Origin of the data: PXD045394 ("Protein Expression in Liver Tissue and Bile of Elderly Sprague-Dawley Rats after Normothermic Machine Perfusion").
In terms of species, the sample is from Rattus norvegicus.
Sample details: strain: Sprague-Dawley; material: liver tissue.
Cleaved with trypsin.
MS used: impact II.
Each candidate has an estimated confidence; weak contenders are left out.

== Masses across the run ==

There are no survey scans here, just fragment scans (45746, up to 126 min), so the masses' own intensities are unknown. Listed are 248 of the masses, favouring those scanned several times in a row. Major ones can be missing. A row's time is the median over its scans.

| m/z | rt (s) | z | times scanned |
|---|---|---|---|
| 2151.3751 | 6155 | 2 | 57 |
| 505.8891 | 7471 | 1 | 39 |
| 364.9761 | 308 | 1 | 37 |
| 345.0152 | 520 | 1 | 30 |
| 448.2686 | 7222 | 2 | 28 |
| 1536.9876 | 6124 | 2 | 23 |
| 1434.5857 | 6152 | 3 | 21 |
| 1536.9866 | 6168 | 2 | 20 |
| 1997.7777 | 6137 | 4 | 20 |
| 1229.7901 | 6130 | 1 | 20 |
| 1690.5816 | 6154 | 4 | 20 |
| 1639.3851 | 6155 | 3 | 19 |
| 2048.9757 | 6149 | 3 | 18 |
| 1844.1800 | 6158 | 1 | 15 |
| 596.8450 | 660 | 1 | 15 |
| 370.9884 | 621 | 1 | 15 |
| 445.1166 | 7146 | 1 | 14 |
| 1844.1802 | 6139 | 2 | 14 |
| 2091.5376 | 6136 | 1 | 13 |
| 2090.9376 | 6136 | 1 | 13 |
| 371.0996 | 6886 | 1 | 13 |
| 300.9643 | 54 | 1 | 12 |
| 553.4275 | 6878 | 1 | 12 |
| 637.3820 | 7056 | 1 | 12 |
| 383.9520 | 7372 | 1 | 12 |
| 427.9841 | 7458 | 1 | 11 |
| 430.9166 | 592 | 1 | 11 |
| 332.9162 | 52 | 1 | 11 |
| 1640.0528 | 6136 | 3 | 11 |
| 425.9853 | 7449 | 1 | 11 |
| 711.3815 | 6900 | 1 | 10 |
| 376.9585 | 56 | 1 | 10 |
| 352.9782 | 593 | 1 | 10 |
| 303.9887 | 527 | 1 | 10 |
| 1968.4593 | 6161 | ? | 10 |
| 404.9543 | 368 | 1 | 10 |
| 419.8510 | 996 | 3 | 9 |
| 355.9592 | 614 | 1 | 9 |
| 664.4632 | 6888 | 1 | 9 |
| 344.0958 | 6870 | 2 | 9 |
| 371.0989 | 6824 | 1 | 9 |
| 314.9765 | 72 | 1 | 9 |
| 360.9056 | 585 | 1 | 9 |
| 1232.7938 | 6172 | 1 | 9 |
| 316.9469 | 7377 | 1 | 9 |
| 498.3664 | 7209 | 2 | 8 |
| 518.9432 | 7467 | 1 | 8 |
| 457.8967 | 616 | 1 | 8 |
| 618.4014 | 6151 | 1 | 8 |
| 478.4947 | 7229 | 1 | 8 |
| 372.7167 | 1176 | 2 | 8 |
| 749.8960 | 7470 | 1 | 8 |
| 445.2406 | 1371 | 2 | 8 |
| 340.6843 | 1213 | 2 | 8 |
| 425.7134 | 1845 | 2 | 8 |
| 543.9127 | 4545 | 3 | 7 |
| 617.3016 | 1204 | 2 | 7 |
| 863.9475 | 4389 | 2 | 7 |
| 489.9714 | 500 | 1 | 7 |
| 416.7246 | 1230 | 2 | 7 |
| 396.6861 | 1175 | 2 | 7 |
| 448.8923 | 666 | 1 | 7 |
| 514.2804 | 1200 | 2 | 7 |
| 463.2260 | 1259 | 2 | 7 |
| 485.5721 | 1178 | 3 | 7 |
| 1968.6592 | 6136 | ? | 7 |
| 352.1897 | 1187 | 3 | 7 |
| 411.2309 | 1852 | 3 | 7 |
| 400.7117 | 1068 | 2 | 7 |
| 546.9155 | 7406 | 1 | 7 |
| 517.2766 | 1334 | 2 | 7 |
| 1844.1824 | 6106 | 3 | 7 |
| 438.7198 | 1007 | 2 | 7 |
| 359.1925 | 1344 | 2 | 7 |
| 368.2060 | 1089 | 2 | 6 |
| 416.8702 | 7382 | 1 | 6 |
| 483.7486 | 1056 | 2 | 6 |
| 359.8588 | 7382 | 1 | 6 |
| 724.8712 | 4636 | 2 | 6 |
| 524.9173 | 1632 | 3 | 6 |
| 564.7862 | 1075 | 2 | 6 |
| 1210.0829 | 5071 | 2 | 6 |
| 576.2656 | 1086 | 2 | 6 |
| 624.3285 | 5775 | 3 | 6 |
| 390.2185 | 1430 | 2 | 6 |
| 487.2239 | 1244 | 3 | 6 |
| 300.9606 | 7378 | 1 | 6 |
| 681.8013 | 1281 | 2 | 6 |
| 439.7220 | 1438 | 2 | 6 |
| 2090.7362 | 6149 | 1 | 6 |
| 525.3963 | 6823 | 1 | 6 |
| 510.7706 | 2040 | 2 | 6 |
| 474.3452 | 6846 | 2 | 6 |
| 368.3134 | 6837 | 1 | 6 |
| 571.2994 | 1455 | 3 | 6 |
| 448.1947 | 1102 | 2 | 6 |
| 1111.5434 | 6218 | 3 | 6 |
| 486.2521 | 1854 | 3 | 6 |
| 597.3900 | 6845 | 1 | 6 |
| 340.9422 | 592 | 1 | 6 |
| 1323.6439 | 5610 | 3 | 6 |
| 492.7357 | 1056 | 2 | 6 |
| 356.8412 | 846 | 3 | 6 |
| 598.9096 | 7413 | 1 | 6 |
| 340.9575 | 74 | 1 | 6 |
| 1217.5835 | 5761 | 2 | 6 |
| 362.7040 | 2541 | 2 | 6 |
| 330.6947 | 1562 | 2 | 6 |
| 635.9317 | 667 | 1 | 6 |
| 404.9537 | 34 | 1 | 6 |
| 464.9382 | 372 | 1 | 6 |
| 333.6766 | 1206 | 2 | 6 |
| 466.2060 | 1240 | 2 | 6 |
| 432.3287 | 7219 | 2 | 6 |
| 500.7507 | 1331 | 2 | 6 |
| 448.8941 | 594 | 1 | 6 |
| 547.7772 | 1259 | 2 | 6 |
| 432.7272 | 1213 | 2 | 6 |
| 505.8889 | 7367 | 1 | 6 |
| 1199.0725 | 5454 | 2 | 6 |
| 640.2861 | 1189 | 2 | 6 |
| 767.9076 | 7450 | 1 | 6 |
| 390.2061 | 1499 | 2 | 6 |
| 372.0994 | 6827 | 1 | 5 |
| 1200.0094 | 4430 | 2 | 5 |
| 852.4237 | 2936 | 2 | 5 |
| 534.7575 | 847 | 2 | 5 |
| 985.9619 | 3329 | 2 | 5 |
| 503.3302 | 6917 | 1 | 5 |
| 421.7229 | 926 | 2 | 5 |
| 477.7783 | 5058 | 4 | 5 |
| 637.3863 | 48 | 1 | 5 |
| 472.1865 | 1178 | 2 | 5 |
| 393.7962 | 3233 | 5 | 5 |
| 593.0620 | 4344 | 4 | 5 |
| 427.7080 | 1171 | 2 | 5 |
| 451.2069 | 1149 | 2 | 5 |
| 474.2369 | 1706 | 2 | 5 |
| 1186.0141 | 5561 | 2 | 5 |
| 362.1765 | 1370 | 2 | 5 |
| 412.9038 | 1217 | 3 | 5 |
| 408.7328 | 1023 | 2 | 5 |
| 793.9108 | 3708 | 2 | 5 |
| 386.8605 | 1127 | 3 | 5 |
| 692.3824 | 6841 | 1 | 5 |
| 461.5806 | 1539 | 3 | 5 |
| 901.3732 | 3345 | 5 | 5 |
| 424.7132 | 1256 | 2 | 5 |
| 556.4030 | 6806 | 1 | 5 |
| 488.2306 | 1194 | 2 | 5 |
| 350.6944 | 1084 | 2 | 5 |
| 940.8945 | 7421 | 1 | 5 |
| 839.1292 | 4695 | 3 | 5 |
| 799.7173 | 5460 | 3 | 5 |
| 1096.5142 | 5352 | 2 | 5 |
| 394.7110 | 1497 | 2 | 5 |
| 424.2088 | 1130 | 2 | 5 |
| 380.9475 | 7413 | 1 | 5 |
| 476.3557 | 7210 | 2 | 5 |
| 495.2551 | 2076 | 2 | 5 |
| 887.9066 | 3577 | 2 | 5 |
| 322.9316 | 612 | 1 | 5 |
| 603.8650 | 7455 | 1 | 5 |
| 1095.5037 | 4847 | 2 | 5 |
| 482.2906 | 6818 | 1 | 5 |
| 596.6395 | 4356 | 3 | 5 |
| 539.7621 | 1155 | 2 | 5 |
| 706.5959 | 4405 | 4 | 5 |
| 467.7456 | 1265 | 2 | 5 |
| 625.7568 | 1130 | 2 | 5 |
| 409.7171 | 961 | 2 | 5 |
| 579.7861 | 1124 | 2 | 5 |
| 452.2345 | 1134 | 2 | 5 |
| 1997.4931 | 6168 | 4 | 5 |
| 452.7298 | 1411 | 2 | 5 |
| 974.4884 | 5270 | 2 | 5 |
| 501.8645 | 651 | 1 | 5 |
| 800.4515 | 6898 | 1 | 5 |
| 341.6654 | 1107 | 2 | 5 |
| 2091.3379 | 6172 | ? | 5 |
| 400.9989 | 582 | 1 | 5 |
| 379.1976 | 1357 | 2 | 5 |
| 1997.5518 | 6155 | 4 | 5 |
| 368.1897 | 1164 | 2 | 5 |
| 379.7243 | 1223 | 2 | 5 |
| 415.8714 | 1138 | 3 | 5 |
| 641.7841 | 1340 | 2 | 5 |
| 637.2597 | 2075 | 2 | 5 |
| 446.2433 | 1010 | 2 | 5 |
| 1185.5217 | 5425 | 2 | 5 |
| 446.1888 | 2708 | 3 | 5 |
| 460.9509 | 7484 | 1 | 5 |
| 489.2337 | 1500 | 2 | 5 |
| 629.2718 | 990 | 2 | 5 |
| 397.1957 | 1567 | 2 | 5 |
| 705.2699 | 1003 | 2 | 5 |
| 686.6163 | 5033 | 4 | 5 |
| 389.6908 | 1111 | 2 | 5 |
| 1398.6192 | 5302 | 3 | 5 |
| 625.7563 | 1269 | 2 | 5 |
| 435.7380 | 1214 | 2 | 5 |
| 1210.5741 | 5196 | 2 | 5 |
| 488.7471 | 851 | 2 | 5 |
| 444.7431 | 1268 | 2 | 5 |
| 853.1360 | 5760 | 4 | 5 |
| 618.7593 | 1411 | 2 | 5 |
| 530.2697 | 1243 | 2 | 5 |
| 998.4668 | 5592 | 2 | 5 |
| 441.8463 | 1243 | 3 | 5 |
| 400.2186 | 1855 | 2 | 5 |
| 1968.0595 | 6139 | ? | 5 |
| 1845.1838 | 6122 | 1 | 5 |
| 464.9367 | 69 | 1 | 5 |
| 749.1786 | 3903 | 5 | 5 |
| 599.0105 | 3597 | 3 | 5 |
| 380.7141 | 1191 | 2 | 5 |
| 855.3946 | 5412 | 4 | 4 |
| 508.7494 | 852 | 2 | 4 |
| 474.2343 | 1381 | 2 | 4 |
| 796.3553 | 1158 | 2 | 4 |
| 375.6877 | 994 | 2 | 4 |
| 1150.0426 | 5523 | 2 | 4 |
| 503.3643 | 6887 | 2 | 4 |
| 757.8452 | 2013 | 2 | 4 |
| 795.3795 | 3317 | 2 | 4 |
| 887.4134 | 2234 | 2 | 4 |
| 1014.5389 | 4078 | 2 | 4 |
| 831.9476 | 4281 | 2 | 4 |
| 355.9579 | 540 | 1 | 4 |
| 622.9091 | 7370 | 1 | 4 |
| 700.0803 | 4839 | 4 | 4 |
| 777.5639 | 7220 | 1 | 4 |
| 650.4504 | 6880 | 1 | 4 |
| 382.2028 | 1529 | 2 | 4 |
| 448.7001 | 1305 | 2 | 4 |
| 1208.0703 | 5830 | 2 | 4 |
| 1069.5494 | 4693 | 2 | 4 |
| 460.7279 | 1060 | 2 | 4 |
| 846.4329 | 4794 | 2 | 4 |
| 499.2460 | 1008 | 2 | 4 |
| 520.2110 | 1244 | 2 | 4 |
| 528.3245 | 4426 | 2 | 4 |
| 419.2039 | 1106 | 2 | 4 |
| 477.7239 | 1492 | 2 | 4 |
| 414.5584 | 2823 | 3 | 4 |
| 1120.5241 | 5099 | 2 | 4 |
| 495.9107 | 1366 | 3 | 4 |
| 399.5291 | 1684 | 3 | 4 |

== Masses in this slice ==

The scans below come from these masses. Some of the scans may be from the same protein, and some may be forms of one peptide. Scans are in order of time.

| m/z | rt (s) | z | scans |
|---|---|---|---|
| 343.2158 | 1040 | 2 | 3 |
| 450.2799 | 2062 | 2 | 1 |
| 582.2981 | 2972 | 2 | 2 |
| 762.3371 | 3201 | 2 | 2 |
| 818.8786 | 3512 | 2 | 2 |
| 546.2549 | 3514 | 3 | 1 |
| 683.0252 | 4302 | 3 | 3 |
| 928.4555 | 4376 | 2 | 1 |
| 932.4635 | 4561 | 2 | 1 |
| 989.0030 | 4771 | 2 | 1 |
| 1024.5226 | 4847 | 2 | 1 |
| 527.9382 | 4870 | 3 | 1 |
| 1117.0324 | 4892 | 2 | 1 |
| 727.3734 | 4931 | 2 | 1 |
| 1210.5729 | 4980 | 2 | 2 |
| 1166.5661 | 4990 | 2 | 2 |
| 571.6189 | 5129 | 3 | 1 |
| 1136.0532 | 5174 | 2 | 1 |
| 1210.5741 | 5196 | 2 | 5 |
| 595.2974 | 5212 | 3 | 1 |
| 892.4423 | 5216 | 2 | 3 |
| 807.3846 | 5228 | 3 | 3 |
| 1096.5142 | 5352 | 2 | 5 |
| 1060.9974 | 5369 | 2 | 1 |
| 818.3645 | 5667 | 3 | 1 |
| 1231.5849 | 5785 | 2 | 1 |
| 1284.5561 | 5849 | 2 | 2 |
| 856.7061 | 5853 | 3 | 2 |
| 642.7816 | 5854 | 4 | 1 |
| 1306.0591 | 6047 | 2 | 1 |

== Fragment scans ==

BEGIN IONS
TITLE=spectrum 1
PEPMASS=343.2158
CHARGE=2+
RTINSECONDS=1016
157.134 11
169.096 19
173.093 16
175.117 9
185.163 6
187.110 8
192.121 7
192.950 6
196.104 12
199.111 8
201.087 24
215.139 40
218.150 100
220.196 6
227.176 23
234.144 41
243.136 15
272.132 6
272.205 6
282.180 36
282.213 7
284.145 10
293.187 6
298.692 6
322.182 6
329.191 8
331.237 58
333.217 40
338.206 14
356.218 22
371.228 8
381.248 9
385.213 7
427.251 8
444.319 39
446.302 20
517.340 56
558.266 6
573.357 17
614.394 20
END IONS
Fragment ions: 517.340 y5 | 234.144 y2 | 333.217 y3 | 215.139 y4-NH3^2+ | 614.394 y6 | 446.302 y4 | 298.692 y6-H2O^2+
Interpretation: APALVSK (prob. 99%)

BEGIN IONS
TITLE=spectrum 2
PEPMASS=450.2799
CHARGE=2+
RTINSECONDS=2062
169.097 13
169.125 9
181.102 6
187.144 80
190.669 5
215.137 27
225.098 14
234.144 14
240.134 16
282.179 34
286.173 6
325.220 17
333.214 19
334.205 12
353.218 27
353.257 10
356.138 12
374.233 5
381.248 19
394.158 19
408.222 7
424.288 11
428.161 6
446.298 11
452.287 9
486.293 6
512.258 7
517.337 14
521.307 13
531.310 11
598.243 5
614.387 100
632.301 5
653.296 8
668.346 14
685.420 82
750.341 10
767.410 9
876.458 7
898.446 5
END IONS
Relative to scan 1, this peptide measures about 214.13 Da heavier. Recurring here: that scan's y2, y3, y4, y5 and y6.
Fragment ions: 614.387 y6 | 685.420 y7 | 187.144 a2 | 282.179 int IAP | 353.218 int IAPA | 215.137 b2 | 333.214 y3 | 381.248 int PALV | 240.134 int APA | 234.144 y2 | 517.337 y5 | 169.097 int AP | 334.205 y7-H2O^2+ | 446.298 y4 | 286.173 b3
Interpretation: TIAPALVSK (prob. 99%)

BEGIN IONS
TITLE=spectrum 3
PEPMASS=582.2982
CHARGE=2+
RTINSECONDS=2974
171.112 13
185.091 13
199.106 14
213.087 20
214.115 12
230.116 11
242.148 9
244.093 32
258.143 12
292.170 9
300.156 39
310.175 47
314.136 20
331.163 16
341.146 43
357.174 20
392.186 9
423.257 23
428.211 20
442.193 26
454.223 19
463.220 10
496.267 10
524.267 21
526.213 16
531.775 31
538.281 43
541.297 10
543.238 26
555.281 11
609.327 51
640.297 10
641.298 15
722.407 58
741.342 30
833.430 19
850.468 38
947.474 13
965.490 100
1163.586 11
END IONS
Fragment ions: 965.490 y8 | 722.407 y6 | 609.327 y5 | 310.175 y2 | 538.281 y4 | 341.146 int PDQ | 300.156 int LAD | 850.468 y7 | 244.093 int DQ | 531.775 y9^2+ | 741.342 b7 | 442.193 b4 | 423.257 y3 | 213.087 int PD | 428.211 int DQLA | 357.174 int DQL | 314.136 b3 | 833.430 y7-NH3 | 199.106 b2 | 947.474 y8-H2O | 171.112 a2 | 185.091 int PD-CO | 555.281 b5 | 1163.586 precursor | 463.220 int ADLY | 640.297 int PDQLAD | 242.148 int QL
Interpretation: TPDQLADLYK (prob. 99%)

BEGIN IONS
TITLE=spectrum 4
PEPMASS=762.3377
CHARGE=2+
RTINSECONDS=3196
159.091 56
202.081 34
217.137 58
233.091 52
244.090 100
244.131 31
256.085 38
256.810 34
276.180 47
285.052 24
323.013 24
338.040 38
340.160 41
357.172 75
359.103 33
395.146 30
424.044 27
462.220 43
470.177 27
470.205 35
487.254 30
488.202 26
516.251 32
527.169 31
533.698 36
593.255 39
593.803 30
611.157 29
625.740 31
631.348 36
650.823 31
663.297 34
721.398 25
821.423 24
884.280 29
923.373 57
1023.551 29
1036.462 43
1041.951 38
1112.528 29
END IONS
Fragment ions: 244.090 b2 | 357.172 b3 | 923.373 y8 | 1036.462 y9 | 470.205 b4-H2O | 663.297 y6 | 244.131 y2-NH3 | 487.254 int LMIE
Interpretation: DQLMIEMDGTENK (prob. 85%)

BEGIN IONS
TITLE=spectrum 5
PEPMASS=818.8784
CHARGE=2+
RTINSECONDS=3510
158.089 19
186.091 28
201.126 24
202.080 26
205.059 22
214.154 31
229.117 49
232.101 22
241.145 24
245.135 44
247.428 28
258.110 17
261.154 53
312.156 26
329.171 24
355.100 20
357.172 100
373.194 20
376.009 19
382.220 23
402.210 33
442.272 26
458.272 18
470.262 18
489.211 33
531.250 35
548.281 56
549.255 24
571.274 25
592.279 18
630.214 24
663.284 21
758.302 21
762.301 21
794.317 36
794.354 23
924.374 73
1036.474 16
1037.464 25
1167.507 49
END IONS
Relative to scan 4, the neutral mass is about 113.08 Da heavier. The peaks in common include scan 4's y6 and y9. Shifted by that mass: that scan's b2 to 357.172 (b3 here), b3 to 470.262 (b4 here).
Fragment ions: 357.172 b3 | 261.154 y2 | 1167.507 y10 | 229.117 b2 | 794.317 y7 | 531.250 y5-NH3 | 201.126 a2 | 663.284 y6 | 470.262 b4 | 1036.474 y9
Interpretation: IDQLMIEMDGTENK (prob. 90%)

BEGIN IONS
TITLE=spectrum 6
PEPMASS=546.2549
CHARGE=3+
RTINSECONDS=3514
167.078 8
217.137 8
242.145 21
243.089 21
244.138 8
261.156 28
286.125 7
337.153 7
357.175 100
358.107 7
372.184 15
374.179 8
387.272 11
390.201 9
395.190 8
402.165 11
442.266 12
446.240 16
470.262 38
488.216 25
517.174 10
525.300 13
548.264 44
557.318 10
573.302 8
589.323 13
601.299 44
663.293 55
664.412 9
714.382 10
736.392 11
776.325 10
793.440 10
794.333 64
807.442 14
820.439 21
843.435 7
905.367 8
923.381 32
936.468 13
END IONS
The same neutral mass as scan 5, at another charge and at about the same time. Recurring here: that scan's b3, b4, y2, y6 and y7.
Fragment ions: 357.175 b3 | 794.333 y7 | 663.293 y6 | 548.264 y5 | 601.299 b5 | 470.262 b4 | 923.381 y8 | 261.156 y2 | 488.216 int DQLM | 372.184 y3-H2O | 442.266 a4 | 714.382 b6 | 776.325 y7-H2O | 390.201 y3 | 573.302 a5 | 905.367 y8-H2O | 843.435 b7
Interpretation: IDQLMIEMDGTENK (prob. 99%)

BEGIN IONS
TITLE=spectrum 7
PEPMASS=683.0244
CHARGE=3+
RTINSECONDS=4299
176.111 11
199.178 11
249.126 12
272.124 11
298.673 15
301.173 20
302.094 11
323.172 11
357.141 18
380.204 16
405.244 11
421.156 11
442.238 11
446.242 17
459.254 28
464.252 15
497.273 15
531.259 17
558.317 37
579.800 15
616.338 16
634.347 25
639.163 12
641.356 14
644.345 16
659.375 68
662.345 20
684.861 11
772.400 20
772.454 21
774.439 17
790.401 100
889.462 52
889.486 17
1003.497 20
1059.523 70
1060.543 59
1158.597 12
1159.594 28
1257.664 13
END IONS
Fragment ions: 790.401 b8 | 1059.523 y10 | 659.375 y6 | 558.317 y5 | 459.254 y4 | 772.454 y7 | 662.345 b7 | 772.400 b8-H2O | 531.259 b6-H2O | 889.486 b9 | 644.345 b7-H2O | 579.800 y11^2+ | 641.356 y6-H2O | 1257.664 y12 | 249.126 b2 | 1158.597 y11 | 684.861 y13-NH3^2+ | 272.124 int VGD | 442.238 y4-NH3
Interpretation: FTATAGIQVVGDDLTVTNPK (prob. 90%)

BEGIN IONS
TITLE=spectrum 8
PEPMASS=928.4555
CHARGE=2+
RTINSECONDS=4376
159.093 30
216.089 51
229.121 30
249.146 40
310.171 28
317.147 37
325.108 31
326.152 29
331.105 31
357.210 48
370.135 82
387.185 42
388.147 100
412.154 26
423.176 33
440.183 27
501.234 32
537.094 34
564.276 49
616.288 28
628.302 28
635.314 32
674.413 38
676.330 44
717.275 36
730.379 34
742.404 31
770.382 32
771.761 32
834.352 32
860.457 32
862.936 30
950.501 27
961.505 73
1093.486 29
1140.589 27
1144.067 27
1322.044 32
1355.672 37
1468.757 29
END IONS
Fragment ions: 388.147 b4 | 370.135 b4-H2O | 387.185 int GDTI | 1355.672 y12 | 501.234 b5 | 862.936 y16-NH3^2+ | 1468.757 y13 | 310.171 y2 | 1140.589 y10
Interpretation: NGDTITNTMTLGDIVYK (prob. 75%)

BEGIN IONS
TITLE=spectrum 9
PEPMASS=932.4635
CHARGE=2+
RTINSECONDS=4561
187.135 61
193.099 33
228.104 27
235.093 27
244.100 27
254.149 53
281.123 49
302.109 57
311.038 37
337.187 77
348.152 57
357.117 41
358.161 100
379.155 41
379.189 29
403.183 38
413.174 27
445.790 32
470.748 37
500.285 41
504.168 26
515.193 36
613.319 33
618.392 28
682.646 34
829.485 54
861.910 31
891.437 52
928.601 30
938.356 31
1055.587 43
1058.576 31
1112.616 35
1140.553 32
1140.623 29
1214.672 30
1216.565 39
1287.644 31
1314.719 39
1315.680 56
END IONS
Fragment ions: 829.485 y7 | 1055.587 y9 | 1314.719 y12 | 1112.616 y10
Interpretation: GGASGGYTTGPEPLISLMR (prob. 60%)

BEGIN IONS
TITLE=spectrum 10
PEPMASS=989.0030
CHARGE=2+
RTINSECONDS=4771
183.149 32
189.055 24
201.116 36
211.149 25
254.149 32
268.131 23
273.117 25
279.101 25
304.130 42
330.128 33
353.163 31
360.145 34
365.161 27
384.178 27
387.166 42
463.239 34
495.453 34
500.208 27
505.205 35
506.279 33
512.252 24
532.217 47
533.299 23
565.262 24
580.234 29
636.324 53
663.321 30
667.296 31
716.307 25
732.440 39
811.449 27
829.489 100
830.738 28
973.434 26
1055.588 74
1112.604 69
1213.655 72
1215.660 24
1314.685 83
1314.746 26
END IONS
Fragment ions: 829.489 y7 | 1314.685 y12 | 1055.588 y9 | 1213.655 y11 | 1112.604 y10 | 732.440 y6 | 506.279 y4 | 663.321 b8 | 273.117 int GGAS
Interpretation: LGGASGGYTTGPEPLISLMR (prob. 90%)

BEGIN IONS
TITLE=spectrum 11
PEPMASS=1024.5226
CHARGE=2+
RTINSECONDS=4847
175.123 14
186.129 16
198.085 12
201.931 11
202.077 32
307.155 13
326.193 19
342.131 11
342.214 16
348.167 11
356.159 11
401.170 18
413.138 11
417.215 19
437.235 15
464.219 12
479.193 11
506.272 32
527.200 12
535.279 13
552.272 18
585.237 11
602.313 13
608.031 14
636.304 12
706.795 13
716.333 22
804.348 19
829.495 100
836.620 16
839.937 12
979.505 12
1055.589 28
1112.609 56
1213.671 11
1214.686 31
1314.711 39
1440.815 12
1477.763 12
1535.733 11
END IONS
Relative to scan 10, this peptide measures about 71.04 Da heavier. The peaks in common include that scan's y4, y7, y9, y10, y11 and y12.
Fragment ions: 829.495 y7 | 1112.609 y10 | 1314.711 y12 | 506.272 y4 | 1055.589 y9 | 716.333 b9-H2O | 437.235 int PEPL | 839.937 y16^2+ | 1477.763 y13 | 1213.671 y11
Interpretation: ALGGASGGYTTGPEPLISLMR (prob. 90%)

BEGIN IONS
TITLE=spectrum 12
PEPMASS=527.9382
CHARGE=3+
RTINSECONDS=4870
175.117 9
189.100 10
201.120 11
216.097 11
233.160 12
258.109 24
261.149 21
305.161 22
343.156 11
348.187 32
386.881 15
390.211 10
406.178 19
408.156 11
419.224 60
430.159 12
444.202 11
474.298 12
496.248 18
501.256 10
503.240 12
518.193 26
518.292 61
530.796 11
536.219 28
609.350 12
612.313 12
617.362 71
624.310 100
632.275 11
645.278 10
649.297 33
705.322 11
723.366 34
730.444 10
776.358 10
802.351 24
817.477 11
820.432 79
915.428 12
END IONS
Fragment ions: 624.310 y6 | 820.432 y8 | 723.366 y7 | 649.297 b5 | 536.219 b4 | 258.109 b2 | 305.161 y2-NH3 | 496.248 y4 | 408.156 int EFM | 216.097 int GAS | 632.275 b5-NH3 | 175.117 y1
Interpretation: QEFMILPVGASSFR (prob. 99%)

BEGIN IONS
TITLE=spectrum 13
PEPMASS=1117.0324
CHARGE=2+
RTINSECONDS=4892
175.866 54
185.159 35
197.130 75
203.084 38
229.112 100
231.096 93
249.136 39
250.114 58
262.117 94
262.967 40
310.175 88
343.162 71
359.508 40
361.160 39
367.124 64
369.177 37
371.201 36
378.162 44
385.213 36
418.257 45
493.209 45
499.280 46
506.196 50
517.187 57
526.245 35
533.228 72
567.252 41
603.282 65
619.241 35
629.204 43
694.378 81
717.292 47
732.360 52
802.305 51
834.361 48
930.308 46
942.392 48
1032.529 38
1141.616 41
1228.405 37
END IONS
Fragment ions: 231.096 b2 | 310.175 y2 | 694.378 y6 | 378.162 b3
Interpretation: TEFNGDTITNTMTLGDIVYK (prob. 55%)

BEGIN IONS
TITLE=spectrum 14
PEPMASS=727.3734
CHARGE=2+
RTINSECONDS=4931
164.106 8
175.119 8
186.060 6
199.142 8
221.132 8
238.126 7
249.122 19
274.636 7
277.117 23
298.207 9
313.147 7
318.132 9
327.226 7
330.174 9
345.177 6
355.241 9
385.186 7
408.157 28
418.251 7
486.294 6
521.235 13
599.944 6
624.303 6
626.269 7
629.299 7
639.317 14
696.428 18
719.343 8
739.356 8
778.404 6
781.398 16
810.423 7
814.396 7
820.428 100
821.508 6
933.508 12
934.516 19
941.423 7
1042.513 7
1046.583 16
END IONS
Relative to scan 12, the neutral mass is about 128.06 Da lighter. Shared peaks include scan 12's y1, y6 and y8. Shifted by that mass: scan 12's b4 to 408.157 (b3 here), b5 to 521.235 (b4 here).
Fragment ions: 820.428 y8 | 408.157 b3 | 277.117 b2 | 249.122 a2 | 1046.583 y10 | 521.235 b4 | 933.508 y9 | 175.119 y1 | 624.303 y6
Interpretation: EFMILPVGASSFR (prob. 99%)

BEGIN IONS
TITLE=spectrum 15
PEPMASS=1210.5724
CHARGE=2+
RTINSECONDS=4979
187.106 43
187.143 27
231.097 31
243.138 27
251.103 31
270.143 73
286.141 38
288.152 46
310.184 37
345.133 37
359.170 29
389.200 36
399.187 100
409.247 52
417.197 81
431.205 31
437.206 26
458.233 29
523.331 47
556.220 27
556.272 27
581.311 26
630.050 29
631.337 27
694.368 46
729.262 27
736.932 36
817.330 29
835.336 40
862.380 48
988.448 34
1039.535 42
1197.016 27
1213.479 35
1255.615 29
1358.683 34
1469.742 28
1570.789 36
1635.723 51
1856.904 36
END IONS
Fragment ions: 399.187 b4-H2O | 417.197 b4 | 270.143 b3-H2O | 409.247 y3 | 288.152 b3 | 694.368 y6 | 187.106 b2 | 1039.535 y9 | 1570.789 y14 | 389.200 a4 | 1856.904 y17 | 1255.615 y11 | 1469.742 y13
Interpretation: SVTEFNGDTITN(deam)TMTLGDIVYK (prob. 80%)

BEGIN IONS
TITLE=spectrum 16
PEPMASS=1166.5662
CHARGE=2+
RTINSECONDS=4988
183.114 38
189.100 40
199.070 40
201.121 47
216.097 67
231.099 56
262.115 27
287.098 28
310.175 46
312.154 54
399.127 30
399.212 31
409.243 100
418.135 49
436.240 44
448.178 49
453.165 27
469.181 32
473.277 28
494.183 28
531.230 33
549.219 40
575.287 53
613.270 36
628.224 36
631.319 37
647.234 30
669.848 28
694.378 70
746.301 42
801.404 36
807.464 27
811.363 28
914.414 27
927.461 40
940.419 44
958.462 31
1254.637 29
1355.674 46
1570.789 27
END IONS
Fragment ions: 409.243 y3 | 694.378 y6 | 312.154 b3-H2O | 201.121 b2 | 1355.674 y12 | 310.175 y2 | 746.301 b7-NH3 | 183.114 b2-H2O | 1254.637 y11 | 287.098 int NGD | 807.464 y7
Interpretation: VTEFNGDTITNTMTLGDIVYK (prob. 90%)

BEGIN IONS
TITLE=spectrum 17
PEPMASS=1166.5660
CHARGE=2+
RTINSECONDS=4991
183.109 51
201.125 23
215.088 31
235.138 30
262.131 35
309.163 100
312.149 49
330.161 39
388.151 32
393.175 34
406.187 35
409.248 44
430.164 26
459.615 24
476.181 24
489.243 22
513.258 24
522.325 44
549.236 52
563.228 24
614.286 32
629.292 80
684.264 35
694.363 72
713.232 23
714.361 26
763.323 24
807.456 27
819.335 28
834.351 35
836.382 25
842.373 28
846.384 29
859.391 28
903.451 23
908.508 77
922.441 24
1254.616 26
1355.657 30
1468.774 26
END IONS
The same precursor as scan 16 and at about the same time. Shared peaks include that scan's b2, y3, y6, y7 and y11.
Fragment ions: 908.508 y8 | 694.363 y6 | 183.109 b2-H2O | 522.325 y4 | 409.248 y3 | 330.161 b3 | 807.456 y7 | 1254.616 y11 | 1468.774 y13 | 763.323 b7 | 201.125 b2
Interpretation: VTEFNGDTITNTMTLGDIVYK (prob. 99%)

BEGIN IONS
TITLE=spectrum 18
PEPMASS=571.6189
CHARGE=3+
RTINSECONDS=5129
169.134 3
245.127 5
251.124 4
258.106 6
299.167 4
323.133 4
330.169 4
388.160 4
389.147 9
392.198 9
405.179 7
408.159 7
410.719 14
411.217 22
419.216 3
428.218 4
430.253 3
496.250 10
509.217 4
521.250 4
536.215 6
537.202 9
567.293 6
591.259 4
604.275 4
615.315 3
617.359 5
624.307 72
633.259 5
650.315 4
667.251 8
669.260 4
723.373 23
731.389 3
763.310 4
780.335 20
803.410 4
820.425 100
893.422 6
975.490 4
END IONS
Against scan 12, the neutral mass is about 131.04 Da heavier. The peaks in common include that scan's y4, y6, y7 and y8. Shifted by that mass: scan 12's b2 to 389.147 (b3 here), b4 to 667.251 (b5 here), b5 to 780.335 (b6 here).
Fragment ions: 820.425 y8 | 624.307 y6 | 723.373 y7 | 780.335 b6 | 410.719 y8^2+ | 496.250 y4 | 389.147 b3 | 392.198 int FMI | 667.251 b5 | 408.159 int EFM | 567.293 y5 | 258.106 int QE | 893.422 b7 | 536.215 b4 | 763.310 b6-NH3 | 803.410 y8-NH3
Interpretation: MQEFMILPVGASSFR (prob. 99%)

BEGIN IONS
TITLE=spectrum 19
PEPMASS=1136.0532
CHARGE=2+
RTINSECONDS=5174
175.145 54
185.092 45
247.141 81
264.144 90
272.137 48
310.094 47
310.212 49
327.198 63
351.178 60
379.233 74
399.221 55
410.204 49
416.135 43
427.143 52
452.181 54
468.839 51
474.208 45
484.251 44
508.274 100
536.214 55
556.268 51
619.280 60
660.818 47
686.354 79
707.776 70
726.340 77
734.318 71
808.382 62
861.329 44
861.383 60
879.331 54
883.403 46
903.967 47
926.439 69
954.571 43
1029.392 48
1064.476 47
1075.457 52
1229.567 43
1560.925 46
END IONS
Fragment ions: 726.340 y6 | 1075.457 y9
Interpretation: VAIAGAPVTVWMAYDTGYTER (prob. 50%)

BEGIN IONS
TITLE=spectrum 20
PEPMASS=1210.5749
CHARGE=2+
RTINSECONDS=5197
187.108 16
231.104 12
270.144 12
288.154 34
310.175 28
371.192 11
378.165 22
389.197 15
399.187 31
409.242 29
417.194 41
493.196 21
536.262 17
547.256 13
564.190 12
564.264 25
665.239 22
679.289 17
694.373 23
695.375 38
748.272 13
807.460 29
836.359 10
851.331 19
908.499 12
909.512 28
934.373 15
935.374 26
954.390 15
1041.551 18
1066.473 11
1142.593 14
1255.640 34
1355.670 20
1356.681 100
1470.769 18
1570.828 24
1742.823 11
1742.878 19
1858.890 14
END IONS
Compared with scan 16, this peptide measures about 88.02 Da heavier. Recurring here: scan 16's y2, y3, y6, y7 and y12.
Fragment ions: 417.194 b4 | 288.154 b3 | 399.187 b4-H2O | 807.460 y7 | 409.242 y3 | 310.175 y2 | 935.374 b9-NH3 | 564.264 b5 | 694.373 y6 | 378.165 int TEF | 1355.670 y12 | 851.331 b8 | 679.289 b6 | 187.108 b2 | 934.373 b9-H2O | 270.144 b3-H2O | 908.499 y8
Interpretation: SVTEFN(deam)GDTITNTMTLGDIVYK (prob. 90%)

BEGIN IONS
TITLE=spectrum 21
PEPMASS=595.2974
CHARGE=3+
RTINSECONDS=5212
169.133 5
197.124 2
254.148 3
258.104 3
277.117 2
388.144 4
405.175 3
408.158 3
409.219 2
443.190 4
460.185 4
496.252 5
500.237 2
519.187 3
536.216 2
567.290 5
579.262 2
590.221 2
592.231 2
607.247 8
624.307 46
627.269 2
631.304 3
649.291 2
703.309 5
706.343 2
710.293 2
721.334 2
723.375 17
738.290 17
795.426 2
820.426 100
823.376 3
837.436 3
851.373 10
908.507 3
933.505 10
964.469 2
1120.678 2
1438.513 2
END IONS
Against scan 18, the neutral mass is about 71.04 Da heavier. Recurring here: that scan's y4, y5, y6, y7 and y8. Shifted by that mass: that scan's b3 to 460.185 (b4 here), b4 to 607.247 (b5 here), b5 to 738.290 (b6 here), b6 to 851.373 (b7 here), b7 to 964.469 (b8 here).
Fragment ions: 820.426 y8 | 624.307 y6 | 723.375 y7 | 738.290 b6 | 933.505 y9 | 851.373 b7 | 607.247 b5 | 496.252 y4 | 567.290 y5 | 460.185 b4 | 823.376 a7 | 254.148 int PVG | 408.158 int EFM | 405.175 int QEF | 277.117 int EF | 710.293 a6 | 590.221 b5-NH3 | 536.216 int MQEF | 409.219 y3 | 706.343 y7-NH3 | 964.469 b8
Interpretation: AMQEFMILPVGASSFR (prob. 99%)

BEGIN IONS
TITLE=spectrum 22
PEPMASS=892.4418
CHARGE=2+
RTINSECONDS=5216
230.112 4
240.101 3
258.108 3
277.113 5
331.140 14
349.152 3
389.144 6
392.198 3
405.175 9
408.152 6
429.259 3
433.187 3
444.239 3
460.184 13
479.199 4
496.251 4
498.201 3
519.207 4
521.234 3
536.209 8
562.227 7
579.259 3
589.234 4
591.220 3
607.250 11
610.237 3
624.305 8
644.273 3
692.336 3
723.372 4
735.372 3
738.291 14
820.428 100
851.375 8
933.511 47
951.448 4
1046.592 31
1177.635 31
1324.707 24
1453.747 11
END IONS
The same neutral mass as scan 21, in a different charge state and at about the same time. The peaks in common include scan 21's b5, b6, b7, y4, y6, y7, y8 and y9.
Fragment ions: 820.428 y8 | 933.511 y9 | 1177.635 y11 | 1046.592 y10 | 1324.707 y12 | 738.291 b6 | 331.140 b3 | 460.184 b4 | 607.250 b5 | 1453.747 y13 | 405.175 int QEF | 624.305 y6 | 851.375 b7 | 389.144 int MQE | 723.372 y7 | 230.112 int QE-CO | 496.251 y4 | 589.234 b5-H2O | 258.108 int QE | 392.198 int FMI | 579.259 a5
Interpretation: AMQEFMILPVGASSFR (prob. 99%)

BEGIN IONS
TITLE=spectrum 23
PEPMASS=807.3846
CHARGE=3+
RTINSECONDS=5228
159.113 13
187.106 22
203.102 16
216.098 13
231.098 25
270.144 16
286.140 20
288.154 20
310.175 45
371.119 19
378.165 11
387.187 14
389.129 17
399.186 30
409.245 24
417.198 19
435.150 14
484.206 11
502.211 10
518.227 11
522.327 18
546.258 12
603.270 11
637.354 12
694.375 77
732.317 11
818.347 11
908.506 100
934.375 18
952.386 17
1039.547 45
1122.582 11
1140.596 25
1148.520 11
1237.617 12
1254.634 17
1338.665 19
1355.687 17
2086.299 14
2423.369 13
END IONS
The same neutral mass as scan 20, at another charge. The peaks in common include scan 20's b2, b3, b4, y2, y3, y6, y8 and y12.
Fragment ions: 908.506 y8 | 694.375 y6 | 310.175 y2 | 1039.547 y9 | 399.186 b4-H2O | 231.098 int TE | 1140.596 y10 | 409.245 y3 | 187.106 b2 | 286.140 int LGD | 288.154 b3 | 1338.665 y12-NH3 | 417.198 b4 | 934.375 b9-H2O | 522.327 y4 | 1254.634 y11 | 1355.687 y12 | 952.386 b9 | 389.129 int N(deam)GDT | 270.144 b3-H2O | 203.102 int TE-CO | 387.187 int GDTI | 435.150 int FN(deam)GD | 159.113 a2 | 216.098 int TN | 546.258 b5-H2O | 1237.617 y11-NH3 | 637.354 y5 | 1148.520 b11-H2O | 1122.582 y10-H2O | 378.165 int TEF
Interpretation: SVTEFN(deam)GDTITNTMTLGDIVYK (prob. 90%)

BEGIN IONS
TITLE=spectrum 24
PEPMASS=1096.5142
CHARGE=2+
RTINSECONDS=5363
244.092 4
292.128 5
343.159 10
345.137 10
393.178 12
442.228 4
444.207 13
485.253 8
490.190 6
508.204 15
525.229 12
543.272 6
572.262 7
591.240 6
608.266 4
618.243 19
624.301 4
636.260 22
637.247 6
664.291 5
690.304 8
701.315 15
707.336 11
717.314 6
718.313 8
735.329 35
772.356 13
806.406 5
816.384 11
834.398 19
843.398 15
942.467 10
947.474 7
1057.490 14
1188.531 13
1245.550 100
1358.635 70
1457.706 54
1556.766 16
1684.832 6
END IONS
Fragment ions: 1245.550 y11 | 1358.635 y12 | 1457.706 y13 | 735.329 b7 | 636.260 b6 | 834.398 b8 | 618.243 b6-H2O | 1556.766 y14 | 508.204 b5 | 843.398 y7 | 1057.490 y9 | 1188.531 y10 | 444.207 int TDQV | 772.356 y6 | 393.178 b4 | 816.384 b8-H2O | 707.336 a7 | 942.467 y8 | 345.137 int TDQ | 343.159 int DQV | 485.253 y3 | 947.474 b9 | 490.190 b5-H2O | 1684.832 y15 | 717.314 b7-H2O | 292.128 b3 | 806.406 a8 | 608.266 a6 | 244.092 int DQ | 442.228 int DQVV
Interpretation: AGYTDQVVIGMDVAASEFYR (prob. 99%)

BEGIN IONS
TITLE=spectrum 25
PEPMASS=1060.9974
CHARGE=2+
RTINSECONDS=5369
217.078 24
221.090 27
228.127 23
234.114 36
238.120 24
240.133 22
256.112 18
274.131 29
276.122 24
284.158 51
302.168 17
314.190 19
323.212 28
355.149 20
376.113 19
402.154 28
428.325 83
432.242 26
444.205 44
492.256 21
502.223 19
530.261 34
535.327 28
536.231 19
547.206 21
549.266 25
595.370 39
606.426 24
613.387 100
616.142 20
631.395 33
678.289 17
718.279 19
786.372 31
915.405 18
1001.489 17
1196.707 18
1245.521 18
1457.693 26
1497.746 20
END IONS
Fragment ions: nothing assigned
Interpretation: no confident match

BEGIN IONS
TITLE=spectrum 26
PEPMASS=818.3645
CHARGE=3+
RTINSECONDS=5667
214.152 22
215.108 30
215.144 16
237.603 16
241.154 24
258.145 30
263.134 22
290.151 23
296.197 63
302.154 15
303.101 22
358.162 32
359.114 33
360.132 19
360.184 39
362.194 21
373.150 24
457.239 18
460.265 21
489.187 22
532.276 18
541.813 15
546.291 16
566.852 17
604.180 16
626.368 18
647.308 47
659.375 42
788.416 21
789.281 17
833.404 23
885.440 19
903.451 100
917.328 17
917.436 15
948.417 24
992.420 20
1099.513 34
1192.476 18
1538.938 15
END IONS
Fragment ions: 903.451 b8 | 296.197 int PVV | 647.308 y5 | 659.375 b6 | 358.162 int IED | 258.145 y2-NH3 | 948.417 y7 | 373.150 int WDA | 833.404 y6 | 788.416 b7 | 885.440 b8-H2O | 546.291 b5
Interpretation: YPVVSIEDPFDQDDWDAWQK (prob. 90%)

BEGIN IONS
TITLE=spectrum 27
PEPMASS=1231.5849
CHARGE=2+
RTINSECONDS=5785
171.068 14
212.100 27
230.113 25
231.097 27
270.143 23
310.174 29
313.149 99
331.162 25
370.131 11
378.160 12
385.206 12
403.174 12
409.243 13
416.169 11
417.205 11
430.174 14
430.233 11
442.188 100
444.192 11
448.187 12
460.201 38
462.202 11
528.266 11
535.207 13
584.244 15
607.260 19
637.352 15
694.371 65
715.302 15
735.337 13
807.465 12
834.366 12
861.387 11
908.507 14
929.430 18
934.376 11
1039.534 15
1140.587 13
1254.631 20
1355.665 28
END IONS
Compared with scan 20, this peptide measures about 42.02 Da heavier. The peaks in common include that scan's y2, y3, y6, y7, y8 and y12.
Fragment ions: 442.188 b4-H2O | 313.149 b3-H2O | 694.371 y6 | 460.201 b4 | 310.174 y2 | 1355.665 y12 | 231.097 int TE | 212.100 b2-H2O | 331.162 b3 | 230.113 b2 | 1254.631 y11 | 607.260 b5 | 1039.534 y9 | 637.352 y5 | 908.507 y8 | 1140.587 y10 | 409.243 y3 | 385.206 int GDIV | 807.465 y7
Interpretation: (carb)-SVTEFNGDTITNTMTLGDIVYK (prob. 90%)

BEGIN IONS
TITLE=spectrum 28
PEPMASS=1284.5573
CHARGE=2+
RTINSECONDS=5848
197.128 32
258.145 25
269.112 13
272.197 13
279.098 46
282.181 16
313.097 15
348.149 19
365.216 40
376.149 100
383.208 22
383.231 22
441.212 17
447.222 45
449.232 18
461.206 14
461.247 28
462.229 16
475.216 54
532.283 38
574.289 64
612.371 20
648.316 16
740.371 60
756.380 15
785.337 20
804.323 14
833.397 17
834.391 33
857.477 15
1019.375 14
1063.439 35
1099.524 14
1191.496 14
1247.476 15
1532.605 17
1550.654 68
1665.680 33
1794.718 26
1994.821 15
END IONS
Fragment ions: 376.149 b3 | 1550.654 y12 | 574.289 b5 | 475.216 b4 | 279.098 b2 | 447.222 a4 | 532.283 y4 | 1063.439 y8 | 1665.680 y13 | 197.128 int PV | 461.247 y3 | 1794.718 y14 | 258.145 y2-NH3 | 383.231 int PVVS | 348.149 a3 | 833.397 y6 | 756.380 b7-H2O | 1994.821 y16 | 1191.496 y9
Interpretation: DYPVVSIEDPFDQDDWDAWQK (prob. 99%)

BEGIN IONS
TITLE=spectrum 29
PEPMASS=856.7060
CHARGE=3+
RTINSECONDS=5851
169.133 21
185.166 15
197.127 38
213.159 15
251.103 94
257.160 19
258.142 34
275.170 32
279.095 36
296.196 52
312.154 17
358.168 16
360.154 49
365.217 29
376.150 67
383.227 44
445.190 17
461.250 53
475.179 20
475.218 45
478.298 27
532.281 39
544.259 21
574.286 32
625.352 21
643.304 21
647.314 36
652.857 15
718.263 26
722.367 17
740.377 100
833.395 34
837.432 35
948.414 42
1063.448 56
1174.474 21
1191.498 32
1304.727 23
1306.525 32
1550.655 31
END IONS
The same neutral mass as scan 28, at another charge and at about the same time. The peaks in common include scan 28's b4, b5, y3, y4, y6, y8, y9 and y12.
Fragment ions: 251.103 a2 | 376.150 b3 | 1063.448 y8 | 461.250 y3 | 296.196 int PVV | 360.154 int DPF | 475.218 b4 | 383.227 int PVVS | 948.414 y7 | 532.281 y4 | 197.127 int PV | 647.314 y5 | 279.095 b2 | 833.395 y6 | 258.142 y2-NH3 | 275.170 y2 | 1306.525 y10 | 574.286 b5 | 1191.498 y9 | 1550.655 y12 | 718.263 int PFDQDD | 169.133 int PV-CO | 625.352 int PVVSIE | 1174.474 y9-NH3 | 643.304 b6-H2O | 475.179 int DPFD | 257.160 y2-H2O | 445.190 int SIED
Interpretation: DYPVVSIEDPFDQDDWDAWQK (prob. 99%)

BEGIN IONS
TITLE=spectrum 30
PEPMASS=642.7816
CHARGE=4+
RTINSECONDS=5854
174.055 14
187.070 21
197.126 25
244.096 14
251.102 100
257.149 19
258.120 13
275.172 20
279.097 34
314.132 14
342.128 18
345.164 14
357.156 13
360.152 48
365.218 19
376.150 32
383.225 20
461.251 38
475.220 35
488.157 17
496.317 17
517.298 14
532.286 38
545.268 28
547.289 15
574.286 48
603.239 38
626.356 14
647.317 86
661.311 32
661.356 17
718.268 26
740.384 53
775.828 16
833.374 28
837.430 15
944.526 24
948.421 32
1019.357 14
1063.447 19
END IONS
Same neutral mass as scan 29, in a different charge state and at about the same time. The peaks in common include scan 29's b4, b5, y2, y3, y4, y5, y7 and y8.
Fragment ions: 251.102 a2 | 647.317 y5 | 574.286 b5 | 360.152 int DPF | 603.239 int PFDQD | 461.251 y3 | 532.286 y4 | 475.220 b4 | 279.097 b2 | 948.421 y7 | 661.311 b6 | 376.150 b3 | 718.268 int PFDQDD | 197.126 int PV | 187.070 int DA | 275.172 y2 | 1063.447 y8 | 342.128 int EDP | 775.828 y12^2+
Interpretation: DYPVVSIEDPFDQDDWDAWQK (prob. 99%)

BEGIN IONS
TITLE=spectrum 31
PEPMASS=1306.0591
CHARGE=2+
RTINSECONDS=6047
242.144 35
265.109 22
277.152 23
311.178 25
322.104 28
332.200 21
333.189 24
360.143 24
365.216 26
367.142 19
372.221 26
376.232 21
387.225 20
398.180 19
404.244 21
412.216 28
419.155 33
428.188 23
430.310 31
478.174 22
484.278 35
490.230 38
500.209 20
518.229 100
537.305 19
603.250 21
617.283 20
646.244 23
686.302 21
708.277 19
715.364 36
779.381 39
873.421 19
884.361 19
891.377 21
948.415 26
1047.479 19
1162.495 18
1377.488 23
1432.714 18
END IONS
Fragment ions: 518.229 b4 | 490.230 a4 | 419.155 b3 | 322.104 b2 | 948.415 y7 | 686.302 b6-H2O | 500.209 b4-H2O | 617.283 b5
Interpretation: (carb)-DYPVVSIEDPFDQDDWDAWQK (prob. 40%)

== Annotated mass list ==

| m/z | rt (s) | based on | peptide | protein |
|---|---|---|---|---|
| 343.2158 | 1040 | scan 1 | APALVSK | Eno1 |
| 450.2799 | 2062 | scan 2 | TIAPALVSK | Eno1 |
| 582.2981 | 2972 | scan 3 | TPDQLADLYK | Eno1 |
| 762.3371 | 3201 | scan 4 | DQLMIEMDGTENK | Eno1 |
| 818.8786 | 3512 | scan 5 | IDQLMIEMDGTENK | Eno1 |
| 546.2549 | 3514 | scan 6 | IDQLMIEMDGTENK | Eno1 |
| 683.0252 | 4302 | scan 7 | FTATAGIQVVGDDLTVTNPK | Eno1 |
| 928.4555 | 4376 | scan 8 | NGDTITNTMTLGDIVYK (uncertain) | Fabp1, if the peptide is right |
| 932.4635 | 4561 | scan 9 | GGASGGYTTGPEPLISLMR (uncertain) | Gcat, if the peptide is right |
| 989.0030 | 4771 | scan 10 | LGGASGGYTTGPEPLISLMR | Gcat |
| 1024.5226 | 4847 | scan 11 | ALGGASGGYTTGPEPLISLMR | Gcat |
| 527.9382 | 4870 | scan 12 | QEFMILPVGASSFR | Eno1 |
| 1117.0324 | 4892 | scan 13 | TEFNGDTITNTMTLGDIVYK (uncertain) | Fabp1, if the peptide is right |
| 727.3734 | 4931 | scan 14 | EFMILPVGASSFR | Eno1 |
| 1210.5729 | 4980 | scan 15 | SVTEFNGDTITN(deam)TMTLGDIVYK (uncertain) | Fabp1, if the peptide is right |
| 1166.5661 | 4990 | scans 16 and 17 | VTEFNGDTITNTMTLGDIVYK | Fabp1 |
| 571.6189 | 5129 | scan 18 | MQEFMILPVGASSFR | Eno1 |
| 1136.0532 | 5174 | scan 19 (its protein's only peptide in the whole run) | VAIAGAPVTVWMAYDTGYTER (uncertain) | Dpp9, if the peptide is right (rests on one peptide) |
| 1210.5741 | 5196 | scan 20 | SVTEFN(deam)GDTITNTMTLGDIVYK | Fabp1 |
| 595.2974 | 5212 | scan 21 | AMQEFMILPVGASSFR | Eno1 |
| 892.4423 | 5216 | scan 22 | AMQEFMILPVGASSFR | Eno1 |
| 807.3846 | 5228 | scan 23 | SVTEFN(deam)GDTITNTMTLGDIVYK | Fabp1 |
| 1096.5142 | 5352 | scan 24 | AGYTDQVVIGMDVAASEFYR | Eno1 |
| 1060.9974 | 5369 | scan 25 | unknown | - |
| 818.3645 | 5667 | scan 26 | YPVVSIEDPFDQDDWDAWQK | Eno1 |
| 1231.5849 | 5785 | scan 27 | (carb)-SVTEFNGDTITNTMTLGDIVYK | Fabp1 |
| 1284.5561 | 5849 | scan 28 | DYPVVSIEDPFDQDDWDAWQK | Eno1 |
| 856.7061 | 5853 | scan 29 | DYPVVSIEDPFDQDDWDAWQK | Eno1 |
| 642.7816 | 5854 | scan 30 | DYPVVSIEDPFDQDDWDAWQK | Eno1 |
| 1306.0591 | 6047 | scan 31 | (carb)-DYPVVSIEDPFDQDDWDAWQK (only a guess) | Eno1, if the peptide is right |

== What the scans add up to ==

- Scans 1, 2, 3, 4, 5, 6, 7, 12, 14, 18, 21, 22, 24, 26, 28, 29 and 30: 13 peptides of Alpha-enolase (Eno1, P04764). These scans cover residues 72-80, 90-103, 164-179, 234-253, 272-281 and 286-326 of its 434 residues. Scan 31 may belong here too.
- Scans 10 and 11: 2 peptides of Glycine C-acetyltransferase (Gcat, A0ABK0M2J0). These scans cover residues 263-283 of its 420 residues. Scan 9 may belong here too.
- Scans 16, 17, 20, 23 and 27: 2 peptides of Fatty acid-binding protein, liver (Fabp1, P02692). These scans cover residues 100-121 of its 127 residues. Scans 8, 13 and 15 may belong here too.